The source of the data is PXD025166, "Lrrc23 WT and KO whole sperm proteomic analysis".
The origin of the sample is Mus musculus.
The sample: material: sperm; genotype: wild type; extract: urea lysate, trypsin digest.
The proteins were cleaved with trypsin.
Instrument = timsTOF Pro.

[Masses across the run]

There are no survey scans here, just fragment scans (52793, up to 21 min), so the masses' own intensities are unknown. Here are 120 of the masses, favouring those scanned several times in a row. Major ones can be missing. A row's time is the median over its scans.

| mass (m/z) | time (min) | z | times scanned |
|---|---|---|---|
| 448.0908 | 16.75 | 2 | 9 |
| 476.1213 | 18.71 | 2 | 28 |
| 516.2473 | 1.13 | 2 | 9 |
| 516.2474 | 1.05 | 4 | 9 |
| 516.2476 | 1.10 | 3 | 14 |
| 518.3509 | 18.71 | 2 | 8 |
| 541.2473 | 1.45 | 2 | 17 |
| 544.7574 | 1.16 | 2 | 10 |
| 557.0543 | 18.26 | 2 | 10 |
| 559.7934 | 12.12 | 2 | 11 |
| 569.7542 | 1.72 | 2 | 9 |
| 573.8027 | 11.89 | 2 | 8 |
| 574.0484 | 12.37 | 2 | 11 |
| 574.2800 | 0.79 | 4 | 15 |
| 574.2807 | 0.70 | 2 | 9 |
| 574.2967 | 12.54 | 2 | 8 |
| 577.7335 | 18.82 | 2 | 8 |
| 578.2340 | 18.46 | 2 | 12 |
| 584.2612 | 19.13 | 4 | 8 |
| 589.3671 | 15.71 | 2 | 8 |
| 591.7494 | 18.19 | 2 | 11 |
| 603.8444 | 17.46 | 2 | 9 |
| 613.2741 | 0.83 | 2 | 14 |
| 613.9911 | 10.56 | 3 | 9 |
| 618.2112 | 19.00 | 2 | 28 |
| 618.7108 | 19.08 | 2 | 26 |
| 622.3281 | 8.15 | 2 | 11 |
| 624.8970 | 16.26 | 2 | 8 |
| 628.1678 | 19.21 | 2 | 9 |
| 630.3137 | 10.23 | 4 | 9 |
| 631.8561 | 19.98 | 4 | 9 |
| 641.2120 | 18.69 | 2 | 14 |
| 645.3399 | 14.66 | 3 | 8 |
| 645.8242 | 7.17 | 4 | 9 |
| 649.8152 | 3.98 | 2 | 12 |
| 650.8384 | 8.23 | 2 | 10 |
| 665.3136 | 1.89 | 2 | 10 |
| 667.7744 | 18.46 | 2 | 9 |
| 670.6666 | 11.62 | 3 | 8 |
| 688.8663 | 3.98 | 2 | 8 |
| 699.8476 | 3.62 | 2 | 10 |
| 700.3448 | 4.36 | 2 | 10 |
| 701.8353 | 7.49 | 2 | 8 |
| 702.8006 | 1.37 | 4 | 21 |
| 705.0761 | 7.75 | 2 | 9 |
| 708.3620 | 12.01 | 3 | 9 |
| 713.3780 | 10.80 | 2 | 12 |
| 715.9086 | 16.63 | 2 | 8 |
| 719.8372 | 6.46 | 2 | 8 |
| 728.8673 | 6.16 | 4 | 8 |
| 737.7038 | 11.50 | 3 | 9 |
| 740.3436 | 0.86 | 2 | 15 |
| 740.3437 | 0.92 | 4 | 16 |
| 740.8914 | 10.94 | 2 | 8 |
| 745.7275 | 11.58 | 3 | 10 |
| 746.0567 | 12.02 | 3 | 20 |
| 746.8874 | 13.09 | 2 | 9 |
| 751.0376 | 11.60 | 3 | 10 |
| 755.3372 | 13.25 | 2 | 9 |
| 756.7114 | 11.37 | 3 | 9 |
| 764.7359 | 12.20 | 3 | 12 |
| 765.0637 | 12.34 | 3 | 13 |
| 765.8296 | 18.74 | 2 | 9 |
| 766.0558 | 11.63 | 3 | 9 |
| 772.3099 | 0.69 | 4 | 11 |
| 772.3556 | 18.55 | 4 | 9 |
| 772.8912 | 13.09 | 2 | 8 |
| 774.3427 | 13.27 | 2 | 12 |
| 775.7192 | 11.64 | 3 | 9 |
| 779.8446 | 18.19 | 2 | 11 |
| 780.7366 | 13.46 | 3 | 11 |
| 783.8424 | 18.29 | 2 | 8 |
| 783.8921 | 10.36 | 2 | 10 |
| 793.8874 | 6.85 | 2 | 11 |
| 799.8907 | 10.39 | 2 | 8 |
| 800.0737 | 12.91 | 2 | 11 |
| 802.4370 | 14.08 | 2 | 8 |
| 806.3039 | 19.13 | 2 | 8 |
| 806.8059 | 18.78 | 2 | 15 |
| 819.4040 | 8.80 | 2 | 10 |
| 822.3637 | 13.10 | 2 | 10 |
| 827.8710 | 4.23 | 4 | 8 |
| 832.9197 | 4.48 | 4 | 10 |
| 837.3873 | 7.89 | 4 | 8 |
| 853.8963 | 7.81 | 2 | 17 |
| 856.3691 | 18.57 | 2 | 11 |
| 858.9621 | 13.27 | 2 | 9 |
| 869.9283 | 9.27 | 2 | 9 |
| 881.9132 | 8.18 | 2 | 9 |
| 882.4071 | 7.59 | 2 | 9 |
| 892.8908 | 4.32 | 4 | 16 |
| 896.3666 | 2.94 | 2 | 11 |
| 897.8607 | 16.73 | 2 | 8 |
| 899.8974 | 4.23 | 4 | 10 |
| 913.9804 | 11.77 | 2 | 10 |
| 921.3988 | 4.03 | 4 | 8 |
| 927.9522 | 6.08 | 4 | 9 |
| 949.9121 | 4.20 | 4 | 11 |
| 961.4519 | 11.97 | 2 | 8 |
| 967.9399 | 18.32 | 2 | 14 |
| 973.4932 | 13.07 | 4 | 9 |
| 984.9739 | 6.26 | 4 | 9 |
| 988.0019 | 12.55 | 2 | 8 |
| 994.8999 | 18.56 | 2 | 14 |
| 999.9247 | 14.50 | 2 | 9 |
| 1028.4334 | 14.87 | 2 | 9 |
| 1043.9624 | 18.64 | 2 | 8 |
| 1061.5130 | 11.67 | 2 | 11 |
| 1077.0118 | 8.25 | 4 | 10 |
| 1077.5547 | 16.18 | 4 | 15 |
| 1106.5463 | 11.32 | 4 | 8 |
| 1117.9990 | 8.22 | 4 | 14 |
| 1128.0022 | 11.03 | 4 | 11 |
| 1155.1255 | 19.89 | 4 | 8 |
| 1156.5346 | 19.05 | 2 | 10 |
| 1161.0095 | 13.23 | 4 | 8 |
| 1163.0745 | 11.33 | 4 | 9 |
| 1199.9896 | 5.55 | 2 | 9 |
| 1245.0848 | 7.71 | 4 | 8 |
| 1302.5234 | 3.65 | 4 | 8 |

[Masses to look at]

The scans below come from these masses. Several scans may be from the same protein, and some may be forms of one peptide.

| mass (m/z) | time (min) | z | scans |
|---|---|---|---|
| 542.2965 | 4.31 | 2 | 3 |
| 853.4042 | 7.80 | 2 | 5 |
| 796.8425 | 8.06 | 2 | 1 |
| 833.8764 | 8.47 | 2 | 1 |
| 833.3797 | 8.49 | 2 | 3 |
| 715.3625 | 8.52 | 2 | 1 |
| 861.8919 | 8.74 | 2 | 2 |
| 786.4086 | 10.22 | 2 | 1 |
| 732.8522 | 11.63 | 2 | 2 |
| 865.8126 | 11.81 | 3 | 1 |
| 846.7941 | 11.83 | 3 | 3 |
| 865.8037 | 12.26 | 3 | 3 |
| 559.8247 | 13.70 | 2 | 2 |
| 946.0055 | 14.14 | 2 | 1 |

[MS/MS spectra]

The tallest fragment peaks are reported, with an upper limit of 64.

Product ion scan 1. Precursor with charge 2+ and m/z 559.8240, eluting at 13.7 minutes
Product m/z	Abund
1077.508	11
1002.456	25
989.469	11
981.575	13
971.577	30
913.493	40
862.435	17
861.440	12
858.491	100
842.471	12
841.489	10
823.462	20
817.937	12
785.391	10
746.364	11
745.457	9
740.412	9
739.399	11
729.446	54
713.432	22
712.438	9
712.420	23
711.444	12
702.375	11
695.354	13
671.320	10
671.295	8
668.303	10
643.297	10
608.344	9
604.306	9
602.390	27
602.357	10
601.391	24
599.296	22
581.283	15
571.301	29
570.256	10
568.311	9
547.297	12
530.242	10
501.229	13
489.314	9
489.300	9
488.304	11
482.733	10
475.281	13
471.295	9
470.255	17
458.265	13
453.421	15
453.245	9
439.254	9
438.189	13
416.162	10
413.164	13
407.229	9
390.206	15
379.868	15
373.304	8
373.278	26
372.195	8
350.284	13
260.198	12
Fragment assignments:
260.198  y2 +IK
373.278  y3 +L
488.304  y4 +D
601.391  y5 +L
729.446  y6 +Q
858.491  y7 +E
971.577  y8 +L
390.206  b3 +FLE
746.364  b6 +QLD
711.444  y6-H2O
712.420  y6-NH3
372.195  b3-H2O
501.229  b4-NH3
Peptide call: FLEQLDLIK
Conf.: firm, 99%
Other candidates: -
From: Armadillo repeat-containing protein 12 (Armc12, Q80X86)

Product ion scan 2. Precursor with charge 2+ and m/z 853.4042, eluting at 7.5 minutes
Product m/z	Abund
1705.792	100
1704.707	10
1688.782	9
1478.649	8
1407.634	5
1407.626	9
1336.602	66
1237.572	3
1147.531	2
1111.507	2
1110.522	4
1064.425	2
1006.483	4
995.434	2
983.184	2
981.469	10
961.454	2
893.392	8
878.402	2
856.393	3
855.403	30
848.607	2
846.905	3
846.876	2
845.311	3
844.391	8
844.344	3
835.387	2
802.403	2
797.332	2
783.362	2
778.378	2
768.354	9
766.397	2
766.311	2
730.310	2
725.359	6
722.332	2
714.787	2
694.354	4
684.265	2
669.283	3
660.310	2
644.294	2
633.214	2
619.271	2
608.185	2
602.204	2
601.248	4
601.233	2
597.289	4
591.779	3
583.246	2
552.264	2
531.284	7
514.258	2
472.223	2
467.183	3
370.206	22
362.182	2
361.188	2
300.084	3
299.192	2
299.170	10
Fragment assignments:
361.188  y3 +GER
531.284  y5 +VA
694.354  y6 +Y
981.469  y9 +ESA
1110.522  y10 +E
1336.602  y12 +PE
1407.634  y13 +A
1478.649  y14 +A
768.354  y15^2 +G
299.170  b3 +[+57.0215]-LGA
370.206  b4 +A
725.359  b7 +PEE
514.258  y5-NH3
835.387  y8-NH3
844.391  parent-H2O^2
Peptide call: [+57.0215]-LGAAPEEESAYVAGER
Conf.: good, 90%
Other candidates: -
From: NSFL1 cofactor p47 (Nsfl1c, Q9CZ44)

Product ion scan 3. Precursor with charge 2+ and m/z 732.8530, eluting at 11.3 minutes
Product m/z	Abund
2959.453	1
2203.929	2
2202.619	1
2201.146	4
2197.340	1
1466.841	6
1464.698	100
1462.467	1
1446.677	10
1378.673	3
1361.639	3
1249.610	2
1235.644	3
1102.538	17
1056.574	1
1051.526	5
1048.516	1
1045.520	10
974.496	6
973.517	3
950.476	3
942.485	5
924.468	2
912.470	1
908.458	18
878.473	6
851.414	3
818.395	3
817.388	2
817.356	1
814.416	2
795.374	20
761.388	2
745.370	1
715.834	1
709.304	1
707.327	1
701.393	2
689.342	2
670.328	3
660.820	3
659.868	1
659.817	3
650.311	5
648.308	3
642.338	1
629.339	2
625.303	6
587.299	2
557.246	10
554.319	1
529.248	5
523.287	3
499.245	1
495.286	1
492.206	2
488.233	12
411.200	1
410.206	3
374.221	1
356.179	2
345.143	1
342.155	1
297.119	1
Fragment assignments:
492.206  y4
648.308  y5 +R
795.374  y6 +F
908.458  y7 +L
1045.520  y8 +H
1102.538  y9 +G
1249.610  y10 +F
625.303  y10^2
660.820  y11^2 +A
689.342  y12^2 +G
557.246  b6
670.328  b7 +L
817.388  b8 +F
650.311  b12^2
529.248  a6
1464.698  parent
342.155  int FGH
554.319  int HLFR
Peptide call: SGAFGHLFRPDNF
Conf.: firm, 99%
Other candidates: -
From: Tubulin beta-3 chain (Tubb3, Q9ERD7)

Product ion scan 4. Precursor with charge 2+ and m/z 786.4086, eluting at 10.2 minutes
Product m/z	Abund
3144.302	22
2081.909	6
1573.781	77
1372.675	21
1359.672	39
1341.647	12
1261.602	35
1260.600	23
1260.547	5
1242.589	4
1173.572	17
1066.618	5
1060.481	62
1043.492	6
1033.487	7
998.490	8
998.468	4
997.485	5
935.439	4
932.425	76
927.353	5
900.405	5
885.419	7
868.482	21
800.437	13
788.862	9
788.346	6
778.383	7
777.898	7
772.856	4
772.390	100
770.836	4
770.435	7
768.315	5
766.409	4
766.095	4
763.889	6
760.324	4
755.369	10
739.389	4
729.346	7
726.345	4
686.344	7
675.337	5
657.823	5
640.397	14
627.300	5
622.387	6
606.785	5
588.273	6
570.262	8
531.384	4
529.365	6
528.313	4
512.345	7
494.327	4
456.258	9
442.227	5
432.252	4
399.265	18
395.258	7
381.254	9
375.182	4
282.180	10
Fragment assignments:
432.252  y4
675.337  y6 +QD
772.390  y7 +P
932.425  y8 +C[+57.0215]
1060.481  y9 +Q
1173.572  y10 +L
1260.600  y11 +S
1359.672  y12 +V
399.265  b4
512.345  b5 +L
640.397  b6 +Q
800.437  b7 +C[+57.0215]
755.369  y7-NH3
1242.589  y11-H2O
1341.647  y12-H2O
381.254  b4-H2O
494.327  b5-H2O
622.387  b6-H2O
777.898  parent-NH3^2
1261.602  y11 iso1
Peptide call: VIVSLQC[+57.0215]PQDLGSR
Conf.: firm, 99%
Other candidates: -
From: Armadillo repeat-containing protein 12 (Armc12, Q80X86)

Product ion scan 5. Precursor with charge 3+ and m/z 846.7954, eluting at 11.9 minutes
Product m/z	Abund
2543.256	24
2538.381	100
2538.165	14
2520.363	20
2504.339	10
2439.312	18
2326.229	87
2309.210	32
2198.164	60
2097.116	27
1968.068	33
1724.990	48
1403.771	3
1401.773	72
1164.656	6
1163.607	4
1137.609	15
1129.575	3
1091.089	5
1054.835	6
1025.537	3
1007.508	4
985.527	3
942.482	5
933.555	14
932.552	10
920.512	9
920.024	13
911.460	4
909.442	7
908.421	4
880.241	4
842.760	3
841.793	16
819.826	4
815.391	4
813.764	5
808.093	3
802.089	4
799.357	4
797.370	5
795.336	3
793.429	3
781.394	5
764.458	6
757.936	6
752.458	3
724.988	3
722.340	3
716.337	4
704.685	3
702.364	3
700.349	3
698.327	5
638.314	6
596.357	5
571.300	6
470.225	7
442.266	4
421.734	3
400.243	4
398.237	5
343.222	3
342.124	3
Fragment assignments:
398.237  y4
764.458  y8
932.552  y10 +PA
1401.773  y14
757.936  y15^2 +L
1724.990  y17 +PL
920.024  y18^2 +N
1968.068  y19 +E
2097.116  y20 +E
2198.164  y21 +T
2326.229  y22 +Q
1163.607  y22^2
2439.312  y23 +L
442.266  b4
571.300  b5 +E
700.349  b6 +E
911.460  b8 +NP
1137.609  b10 +LL
1091.089  y21-NH3^2
2309.210  y22-NH3
797.370  b7-NH3
1007.508  b9-NH3
2538.381  parent
470.225  int PDEK
638.314  int PDEKPA
Peptide call: VLQTEENPLLPDEKPAPGLVPGPK
Conf.: firm, 99%
Other candidates: -
From: Isoform 7 of Ecto-ADP-ribosyltransferase 3 (Art3, Q8R2G4-8) (or a close relative)

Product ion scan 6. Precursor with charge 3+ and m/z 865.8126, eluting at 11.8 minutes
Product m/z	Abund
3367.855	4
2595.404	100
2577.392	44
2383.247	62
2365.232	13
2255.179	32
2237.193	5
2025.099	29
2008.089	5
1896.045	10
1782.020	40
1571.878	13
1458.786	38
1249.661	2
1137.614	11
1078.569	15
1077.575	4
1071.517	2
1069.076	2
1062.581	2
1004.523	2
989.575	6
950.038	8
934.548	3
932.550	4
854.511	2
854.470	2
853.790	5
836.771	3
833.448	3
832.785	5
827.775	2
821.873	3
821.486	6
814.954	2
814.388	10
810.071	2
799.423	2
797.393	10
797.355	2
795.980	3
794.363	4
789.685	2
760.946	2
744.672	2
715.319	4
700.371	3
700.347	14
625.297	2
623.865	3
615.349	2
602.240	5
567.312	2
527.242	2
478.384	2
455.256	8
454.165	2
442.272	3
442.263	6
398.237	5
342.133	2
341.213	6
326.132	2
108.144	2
Fragment assignments: none
Peptide call: no peptide assigned

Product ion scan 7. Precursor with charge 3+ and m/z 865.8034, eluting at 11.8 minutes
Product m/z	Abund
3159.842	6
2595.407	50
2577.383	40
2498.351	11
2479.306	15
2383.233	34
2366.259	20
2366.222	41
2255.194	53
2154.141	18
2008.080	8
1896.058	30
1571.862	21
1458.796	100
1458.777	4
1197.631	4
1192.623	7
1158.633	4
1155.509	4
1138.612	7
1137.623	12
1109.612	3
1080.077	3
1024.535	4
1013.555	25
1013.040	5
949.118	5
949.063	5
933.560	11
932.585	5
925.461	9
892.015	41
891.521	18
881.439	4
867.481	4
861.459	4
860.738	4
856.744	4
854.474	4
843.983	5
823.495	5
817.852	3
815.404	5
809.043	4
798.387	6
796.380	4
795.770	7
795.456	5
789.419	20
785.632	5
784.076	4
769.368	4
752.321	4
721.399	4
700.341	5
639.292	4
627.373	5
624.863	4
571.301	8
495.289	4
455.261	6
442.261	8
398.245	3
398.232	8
Fragment assignments: none
Peptide call: not identified

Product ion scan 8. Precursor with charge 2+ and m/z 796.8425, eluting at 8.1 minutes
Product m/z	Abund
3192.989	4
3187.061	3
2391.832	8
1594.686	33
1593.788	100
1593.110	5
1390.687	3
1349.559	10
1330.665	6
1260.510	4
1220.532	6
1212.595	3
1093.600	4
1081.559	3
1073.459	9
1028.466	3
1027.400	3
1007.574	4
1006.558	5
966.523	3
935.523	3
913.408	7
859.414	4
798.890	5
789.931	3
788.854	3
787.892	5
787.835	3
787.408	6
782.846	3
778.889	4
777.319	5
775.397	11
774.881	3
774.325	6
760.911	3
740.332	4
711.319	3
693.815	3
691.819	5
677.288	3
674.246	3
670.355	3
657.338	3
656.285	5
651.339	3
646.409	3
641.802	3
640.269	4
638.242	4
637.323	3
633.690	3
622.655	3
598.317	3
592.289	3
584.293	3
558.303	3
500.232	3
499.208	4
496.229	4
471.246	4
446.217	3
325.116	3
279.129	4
Fragment assignments:
1073.459  y8
1220.532  y9 +F
1349.559  y10 +E
1260.510  b10
787.835  parent-H2O^2
Peptide call: [+57.0215]-SVEFC[+57.0215]NDHDVWK
Conf.: speculative, 35%
Other candidates: something unlisted - fair, 65%
From: Intraflagellar transport protein 70B (Ift70b, Q9CY00) (or a close relative), if the peptide is right

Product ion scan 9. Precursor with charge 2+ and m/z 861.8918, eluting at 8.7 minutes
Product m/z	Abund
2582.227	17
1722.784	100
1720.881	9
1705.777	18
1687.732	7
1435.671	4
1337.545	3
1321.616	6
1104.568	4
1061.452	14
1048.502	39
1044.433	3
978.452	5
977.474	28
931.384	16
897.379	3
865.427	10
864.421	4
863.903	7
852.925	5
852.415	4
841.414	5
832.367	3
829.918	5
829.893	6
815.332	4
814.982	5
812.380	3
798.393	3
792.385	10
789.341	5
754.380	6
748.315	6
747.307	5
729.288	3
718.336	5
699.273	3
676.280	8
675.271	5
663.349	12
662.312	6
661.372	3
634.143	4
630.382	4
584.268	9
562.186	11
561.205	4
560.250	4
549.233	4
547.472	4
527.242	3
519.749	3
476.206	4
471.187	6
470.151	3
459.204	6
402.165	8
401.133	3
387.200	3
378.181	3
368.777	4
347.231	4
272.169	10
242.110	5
Fragment assignments:
272.169  y2 +PR
387.200  y3 +D
663.349  y5 +YI
792.385  y6 +E
977.474  y8 +NA
1048.502  y9 +A
1321.616  y11 +C[+57.0215]I
1435.671  y12 +N
718.336  y12^2
402.165  b3 +[+57.0215]-TEN
562.186  b4 +C[+57.0215]
675.271  b5 +I
931.384  b8 +ANA
729.288  b6-NH3
Peptide call: [+57.0215]-TENC[+57.0215]IANAEYIDPR
Conf.: fair, 65%
Other candidates: TE[+57.0215]NC[+57.0215]IANAEYIDPR - speculative, 5%; something unlisted - speculative, 30%
The peaks do not settle the modification site.
From: Isoform 7 of Ecto-ADP-ribosyltransferase 3 (Art3, Q8R2G4-8) (or a close relative), if the peptide is right

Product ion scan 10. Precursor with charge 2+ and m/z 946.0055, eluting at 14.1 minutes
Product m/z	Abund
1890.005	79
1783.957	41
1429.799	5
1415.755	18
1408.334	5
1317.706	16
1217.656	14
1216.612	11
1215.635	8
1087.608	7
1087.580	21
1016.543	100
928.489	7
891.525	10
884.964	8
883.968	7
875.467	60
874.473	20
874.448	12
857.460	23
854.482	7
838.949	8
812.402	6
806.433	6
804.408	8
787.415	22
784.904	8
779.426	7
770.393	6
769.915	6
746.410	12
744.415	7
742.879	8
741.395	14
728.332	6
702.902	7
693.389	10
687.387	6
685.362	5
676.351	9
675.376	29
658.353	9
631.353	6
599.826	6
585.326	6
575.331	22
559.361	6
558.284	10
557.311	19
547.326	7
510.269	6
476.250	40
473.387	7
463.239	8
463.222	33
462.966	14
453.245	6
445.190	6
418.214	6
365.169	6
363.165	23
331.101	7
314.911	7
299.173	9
Fragment assignments:
463.222  y5
675.376  y7 +LV
746.410  y8 +A
874.473  y9 +Q
1016.543  y11 +AA
1087.580  y12 +A
1215.635  y13 +Q
1415.755  y15 +VT
363.165  b3 +[+57.0215]-GTF
476.250  b4 +L
875.467  b8
1216.612  b12
557.311  b5-H2O
658.353  b6-H2O
857.460  b8-H2O
928.489  b9-H2O
Peptide call: [+57.0215]-GTFLVTQAAAQALVSSGGR
Conf.: fair, 70%
Other candidates: something unlisted - speculative, 30%
From: (3R)-3-hydroxyacyl-CoA dehydrogenase (Hsd17b8, P50171), if the peptide is right

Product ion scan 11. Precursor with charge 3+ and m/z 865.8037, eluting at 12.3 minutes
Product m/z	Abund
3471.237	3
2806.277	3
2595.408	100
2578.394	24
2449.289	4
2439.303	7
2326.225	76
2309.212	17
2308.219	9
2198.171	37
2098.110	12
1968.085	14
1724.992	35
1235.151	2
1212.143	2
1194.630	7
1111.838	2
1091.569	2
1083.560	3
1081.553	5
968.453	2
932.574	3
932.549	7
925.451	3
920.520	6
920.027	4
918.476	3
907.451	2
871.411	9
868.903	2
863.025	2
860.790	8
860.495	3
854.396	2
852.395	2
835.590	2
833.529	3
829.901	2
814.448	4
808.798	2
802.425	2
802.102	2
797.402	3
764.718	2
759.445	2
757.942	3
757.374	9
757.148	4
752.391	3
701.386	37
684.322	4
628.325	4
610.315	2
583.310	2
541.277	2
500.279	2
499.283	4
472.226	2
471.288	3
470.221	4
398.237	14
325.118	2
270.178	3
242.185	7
Relative to scan 5, this peptide measures about 57.02 Da heavier. The peaks in common include that scan's y10, y15^2, y17, y18^2, y19, y22 and y23. Shifted by that mass: that scan's b4 to 499.283, b5 to 628.325, b6 to 757.374, b10 to 1194.630.
Fragment assignments:
932.549  y10
701.386  y14^2
757.942  y15^2 +L
1724.992  y17 +PL
920.027  y18^2 +N
1968.085  y19 +E
2326.225  y22 +QTE
2439.303  y23 +L
270.178  b2 +[+57.0215]-VL
398.237  b3 +Q
499.283  b4 +T
628.325  b5 +E
757.374  b6 +E
871.411  b7 +N
968.453  b8 +P
1081.553  b9 +L
1194.630  b10 +L
2198.171  b20
2449.289  b23 +PGP
2308.219  y22-H2O
2309.212  y22-NH3
610.315  b5-H2O
854.396  b7-NH3
242.185  a2
471.288  a4
2595.408  parent
470.221  int PDEK
Peptide call: [+57.0215]-VLQTEENPLLPDEKPAPGLVPGPK
Conf.: fair, 80%
Other candidates: something unlisted - speculative, 20%
From: Isoform 7 of Ecto-ADP-ribosyltransferase 3 (Art3, Q8R2G4-8) (or a close relative), if the peptide is right

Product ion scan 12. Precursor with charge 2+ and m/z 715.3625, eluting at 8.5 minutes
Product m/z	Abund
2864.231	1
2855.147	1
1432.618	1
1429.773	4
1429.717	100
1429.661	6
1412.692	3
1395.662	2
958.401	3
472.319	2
Fragment assignments: none
Peptide call: none found

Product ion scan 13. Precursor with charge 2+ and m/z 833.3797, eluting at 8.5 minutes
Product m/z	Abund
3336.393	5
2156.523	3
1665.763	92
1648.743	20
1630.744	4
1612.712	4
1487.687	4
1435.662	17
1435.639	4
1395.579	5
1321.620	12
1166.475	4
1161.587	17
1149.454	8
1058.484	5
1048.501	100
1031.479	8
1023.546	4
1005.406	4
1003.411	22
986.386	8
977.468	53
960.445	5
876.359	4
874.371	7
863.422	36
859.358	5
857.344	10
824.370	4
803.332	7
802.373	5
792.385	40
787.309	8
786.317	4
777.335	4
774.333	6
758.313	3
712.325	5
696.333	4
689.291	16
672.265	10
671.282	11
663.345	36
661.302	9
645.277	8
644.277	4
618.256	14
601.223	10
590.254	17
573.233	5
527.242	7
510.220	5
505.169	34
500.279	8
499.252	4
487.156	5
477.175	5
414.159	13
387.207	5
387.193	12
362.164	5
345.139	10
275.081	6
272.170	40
Fragment assignments:
272.170  y2 +PR
387.193  y3 +D
500.279  y4 +I
663.345  y5 +Y
792.385  y6 +E
863.422  y7 +A
977.468  y8 +N
1048.501  y9 +A
1161.587  y10 +I
1321.620  y11 +C[+57.0215]
1435.662  y12 +N
345.139  b3 +TEN
505.169  b4 +C[+57.0215]
618.256  b5 +I
689.291  b6 +A
803.332  b7 +N
874.371  b8 +A
1003.411  b9 +E
1166.475  b10 +Y
960.445  y8-NH3
1031.479  y9-NH3
774.333  y13-NH3^2
487.156  b4-H2O
601.223  b5-NH3
671.282  b6-H2O
672.265  b6-NH3
857.344  b8-NH3
986.386  b9-NH3
1149.454  b10-NH3
477.175  a4
590.254  a5
824.370  parent-H2O^2
275.081  int NC[+57.0215]
Peptide call: TENC[+57.0215]IANAEYIDPR
Conf.: firm, 99%
Other candidates: -
From: Isoform 7 of Ecto-ADP-ribosyltransferase 3 (Art3, Q8R2G4-8) (or a close relative)

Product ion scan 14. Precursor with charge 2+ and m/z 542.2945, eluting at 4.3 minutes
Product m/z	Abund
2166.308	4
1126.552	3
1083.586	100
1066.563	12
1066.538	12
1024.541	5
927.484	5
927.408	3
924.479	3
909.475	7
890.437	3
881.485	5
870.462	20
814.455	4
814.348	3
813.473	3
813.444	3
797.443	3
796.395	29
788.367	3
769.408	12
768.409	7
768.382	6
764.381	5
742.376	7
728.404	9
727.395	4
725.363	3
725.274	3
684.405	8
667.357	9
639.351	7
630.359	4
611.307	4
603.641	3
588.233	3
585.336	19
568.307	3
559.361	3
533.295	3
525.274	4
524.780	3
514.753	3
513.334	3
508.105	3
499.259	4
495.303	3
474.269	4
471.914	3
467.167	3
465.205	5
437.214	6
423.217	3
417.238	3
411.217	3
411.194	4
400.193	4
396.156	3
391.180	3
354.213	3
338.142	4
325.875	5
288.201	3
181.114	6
Fragment assignments:
288.201  y2 +LR
417.238  y3 +E
585.336  y5 +PA
684.405  y6 +V
813.444  y7 +E
870.462  y8 +G
400.193  b3 +[+57.0215]-RGE
499.259  b4 +V
667.357  b6 +PA
796.395  b7 +E
909.475  b8 +L
568.307  y5-NH3
639.351  a6
881.485  a8
533.295  parent-H2O^2
1083.586  parent
Peptide call: [+57.0215]-RGEVPAELR
Conf.: tentative, 55%
Other candidates: RGE[+57.0215]VPAELR - speculative, 5%; something unlisted - tentative, 40%
The peaks do not settle the modification site.
From: NSFL1 cofactor p47 (Nsfl1c, Q9CZ44), if the peptide is right

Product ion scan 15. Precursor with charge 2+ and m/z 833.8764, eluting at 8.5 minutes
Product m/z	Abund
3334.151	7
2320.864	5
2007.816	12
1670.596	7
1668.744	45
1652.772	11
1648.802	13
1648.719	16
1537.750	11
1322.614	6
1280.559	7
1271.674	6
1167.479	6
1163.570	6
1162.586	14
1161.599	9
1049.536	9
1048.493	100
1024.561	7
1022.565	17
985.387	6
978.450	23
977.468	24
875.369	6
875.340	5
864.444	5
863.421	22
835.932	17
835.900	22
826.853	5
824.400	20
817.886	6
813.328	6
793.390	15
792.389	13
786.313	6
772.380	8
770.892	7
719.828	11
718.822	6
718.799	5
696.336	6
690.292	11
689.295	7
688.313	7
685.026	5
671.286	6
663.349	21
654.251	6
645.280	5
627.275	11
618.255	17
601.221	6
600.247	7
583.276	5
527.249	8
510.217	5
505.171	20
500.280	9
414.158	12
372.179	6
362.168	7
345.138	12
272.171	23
Fragment assignments:
272.171  y2 +PR
500.280  y4 +ID
663.349  y5 +Y
792.389  y6 +E
863.421  y7 +A
977.468  y8 +N
1048.493  y9 +A
1161.599  y10 +I
345.138  b3 +TEN
505.171  b4 +C[+57.0215]
618.255  b5 +I
689.295  b6 +A
600.247  b5-H2O
601.221  b5-NH3
671.286  b6-H2O
786.313  b7-NH3
985.387  b9-H2O
690.292  b6 iso1
793.390  y6 iso1
Peptide call: TENC[+57.0215]IANAEYIDPR at M+1
Conf.: fair, 75%
Other candidates: TENC[+57.0215]IAN[+0.9840]AEYIDPR - speculative, 15%
The extra dalton could be deamidation or an isotope peak.
From: Isoform 7 of Ecto-ADP-ribosyltransferase 3 (Art3, Q8R2G4-8) (or a close relative)

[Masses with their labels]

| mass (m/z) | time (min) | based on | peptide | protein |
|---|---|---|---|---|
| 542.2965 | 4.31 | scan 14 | [+57.0215]-RGEVPAELR (uncertain) | Nsfl1c, if the peptide is right |
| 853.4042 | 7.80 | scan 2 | [+57.0215]-LGAAPEEESAYVAGER | Nsfl1c |
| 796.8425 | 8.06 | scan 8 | [+57.0215]-SVEFC[+57.0215]NDHDVWK (only a guess) | Ift70b (or a close relative), if the peptide is right |
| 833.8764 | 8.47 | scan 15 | TENC[+57.0215]IANAEYIDPR at M+1 (uncertain) | Art3 (or a close relative) |
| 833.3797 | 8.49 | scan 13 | TENC[+57.0215]IANAEYIDPR | Art3 (or a close relative) |
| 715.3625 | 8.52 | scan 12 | no label | - |
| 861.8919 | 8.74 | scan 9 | [+57.0215]-TENC[+57.0215]IANAEYIDPR (uncertain) | Art3 (or a close relative), if the peptide is right |
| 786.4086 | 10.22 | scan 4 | VIVSLQC[+57.0215]PQDLGSR | Armc12 |
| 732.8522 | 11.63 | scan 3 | SGAFGHLFRPDNF | Tubb3 |
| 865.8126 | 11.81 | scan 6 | no label | - |
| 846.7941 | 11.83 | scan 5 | VLQTEENPLLPDEKPAPGLVPGPK | Art3 (or a close relative) |
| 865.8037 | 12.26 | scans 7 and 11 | [+57.0215]-VLQTEENPLLPDEKPAPGLVPGPK (uncertain) | Art3 (or a close relative), if the peptide is right |
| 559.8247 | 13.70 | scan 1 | FLEQLDLIK | Armc12 |
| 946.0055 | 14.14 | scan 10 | [+57.0215]-GTFLVTQAAAQALVSSGGR (uncertain) | Hsd17b8, if the peptide is right |

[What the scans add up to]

- Scans 1 and 4: 2 peptides of Armadillo repeat-containing protein 12 (Armc12, Q80X86). These scans cover residues 8-16 and 312-325 of its 340 residues.
- Scans 5, 13 and 15: 2 peptides of Isoform 7 of Ecto-ADP-ribosyltransferase 3 (Art3, Q8R2G4-8). These scans cover residues 263-276 and 306-329 of its 361 residues. Each could also come from a close relative. Scans 9 and 11 may belong here too.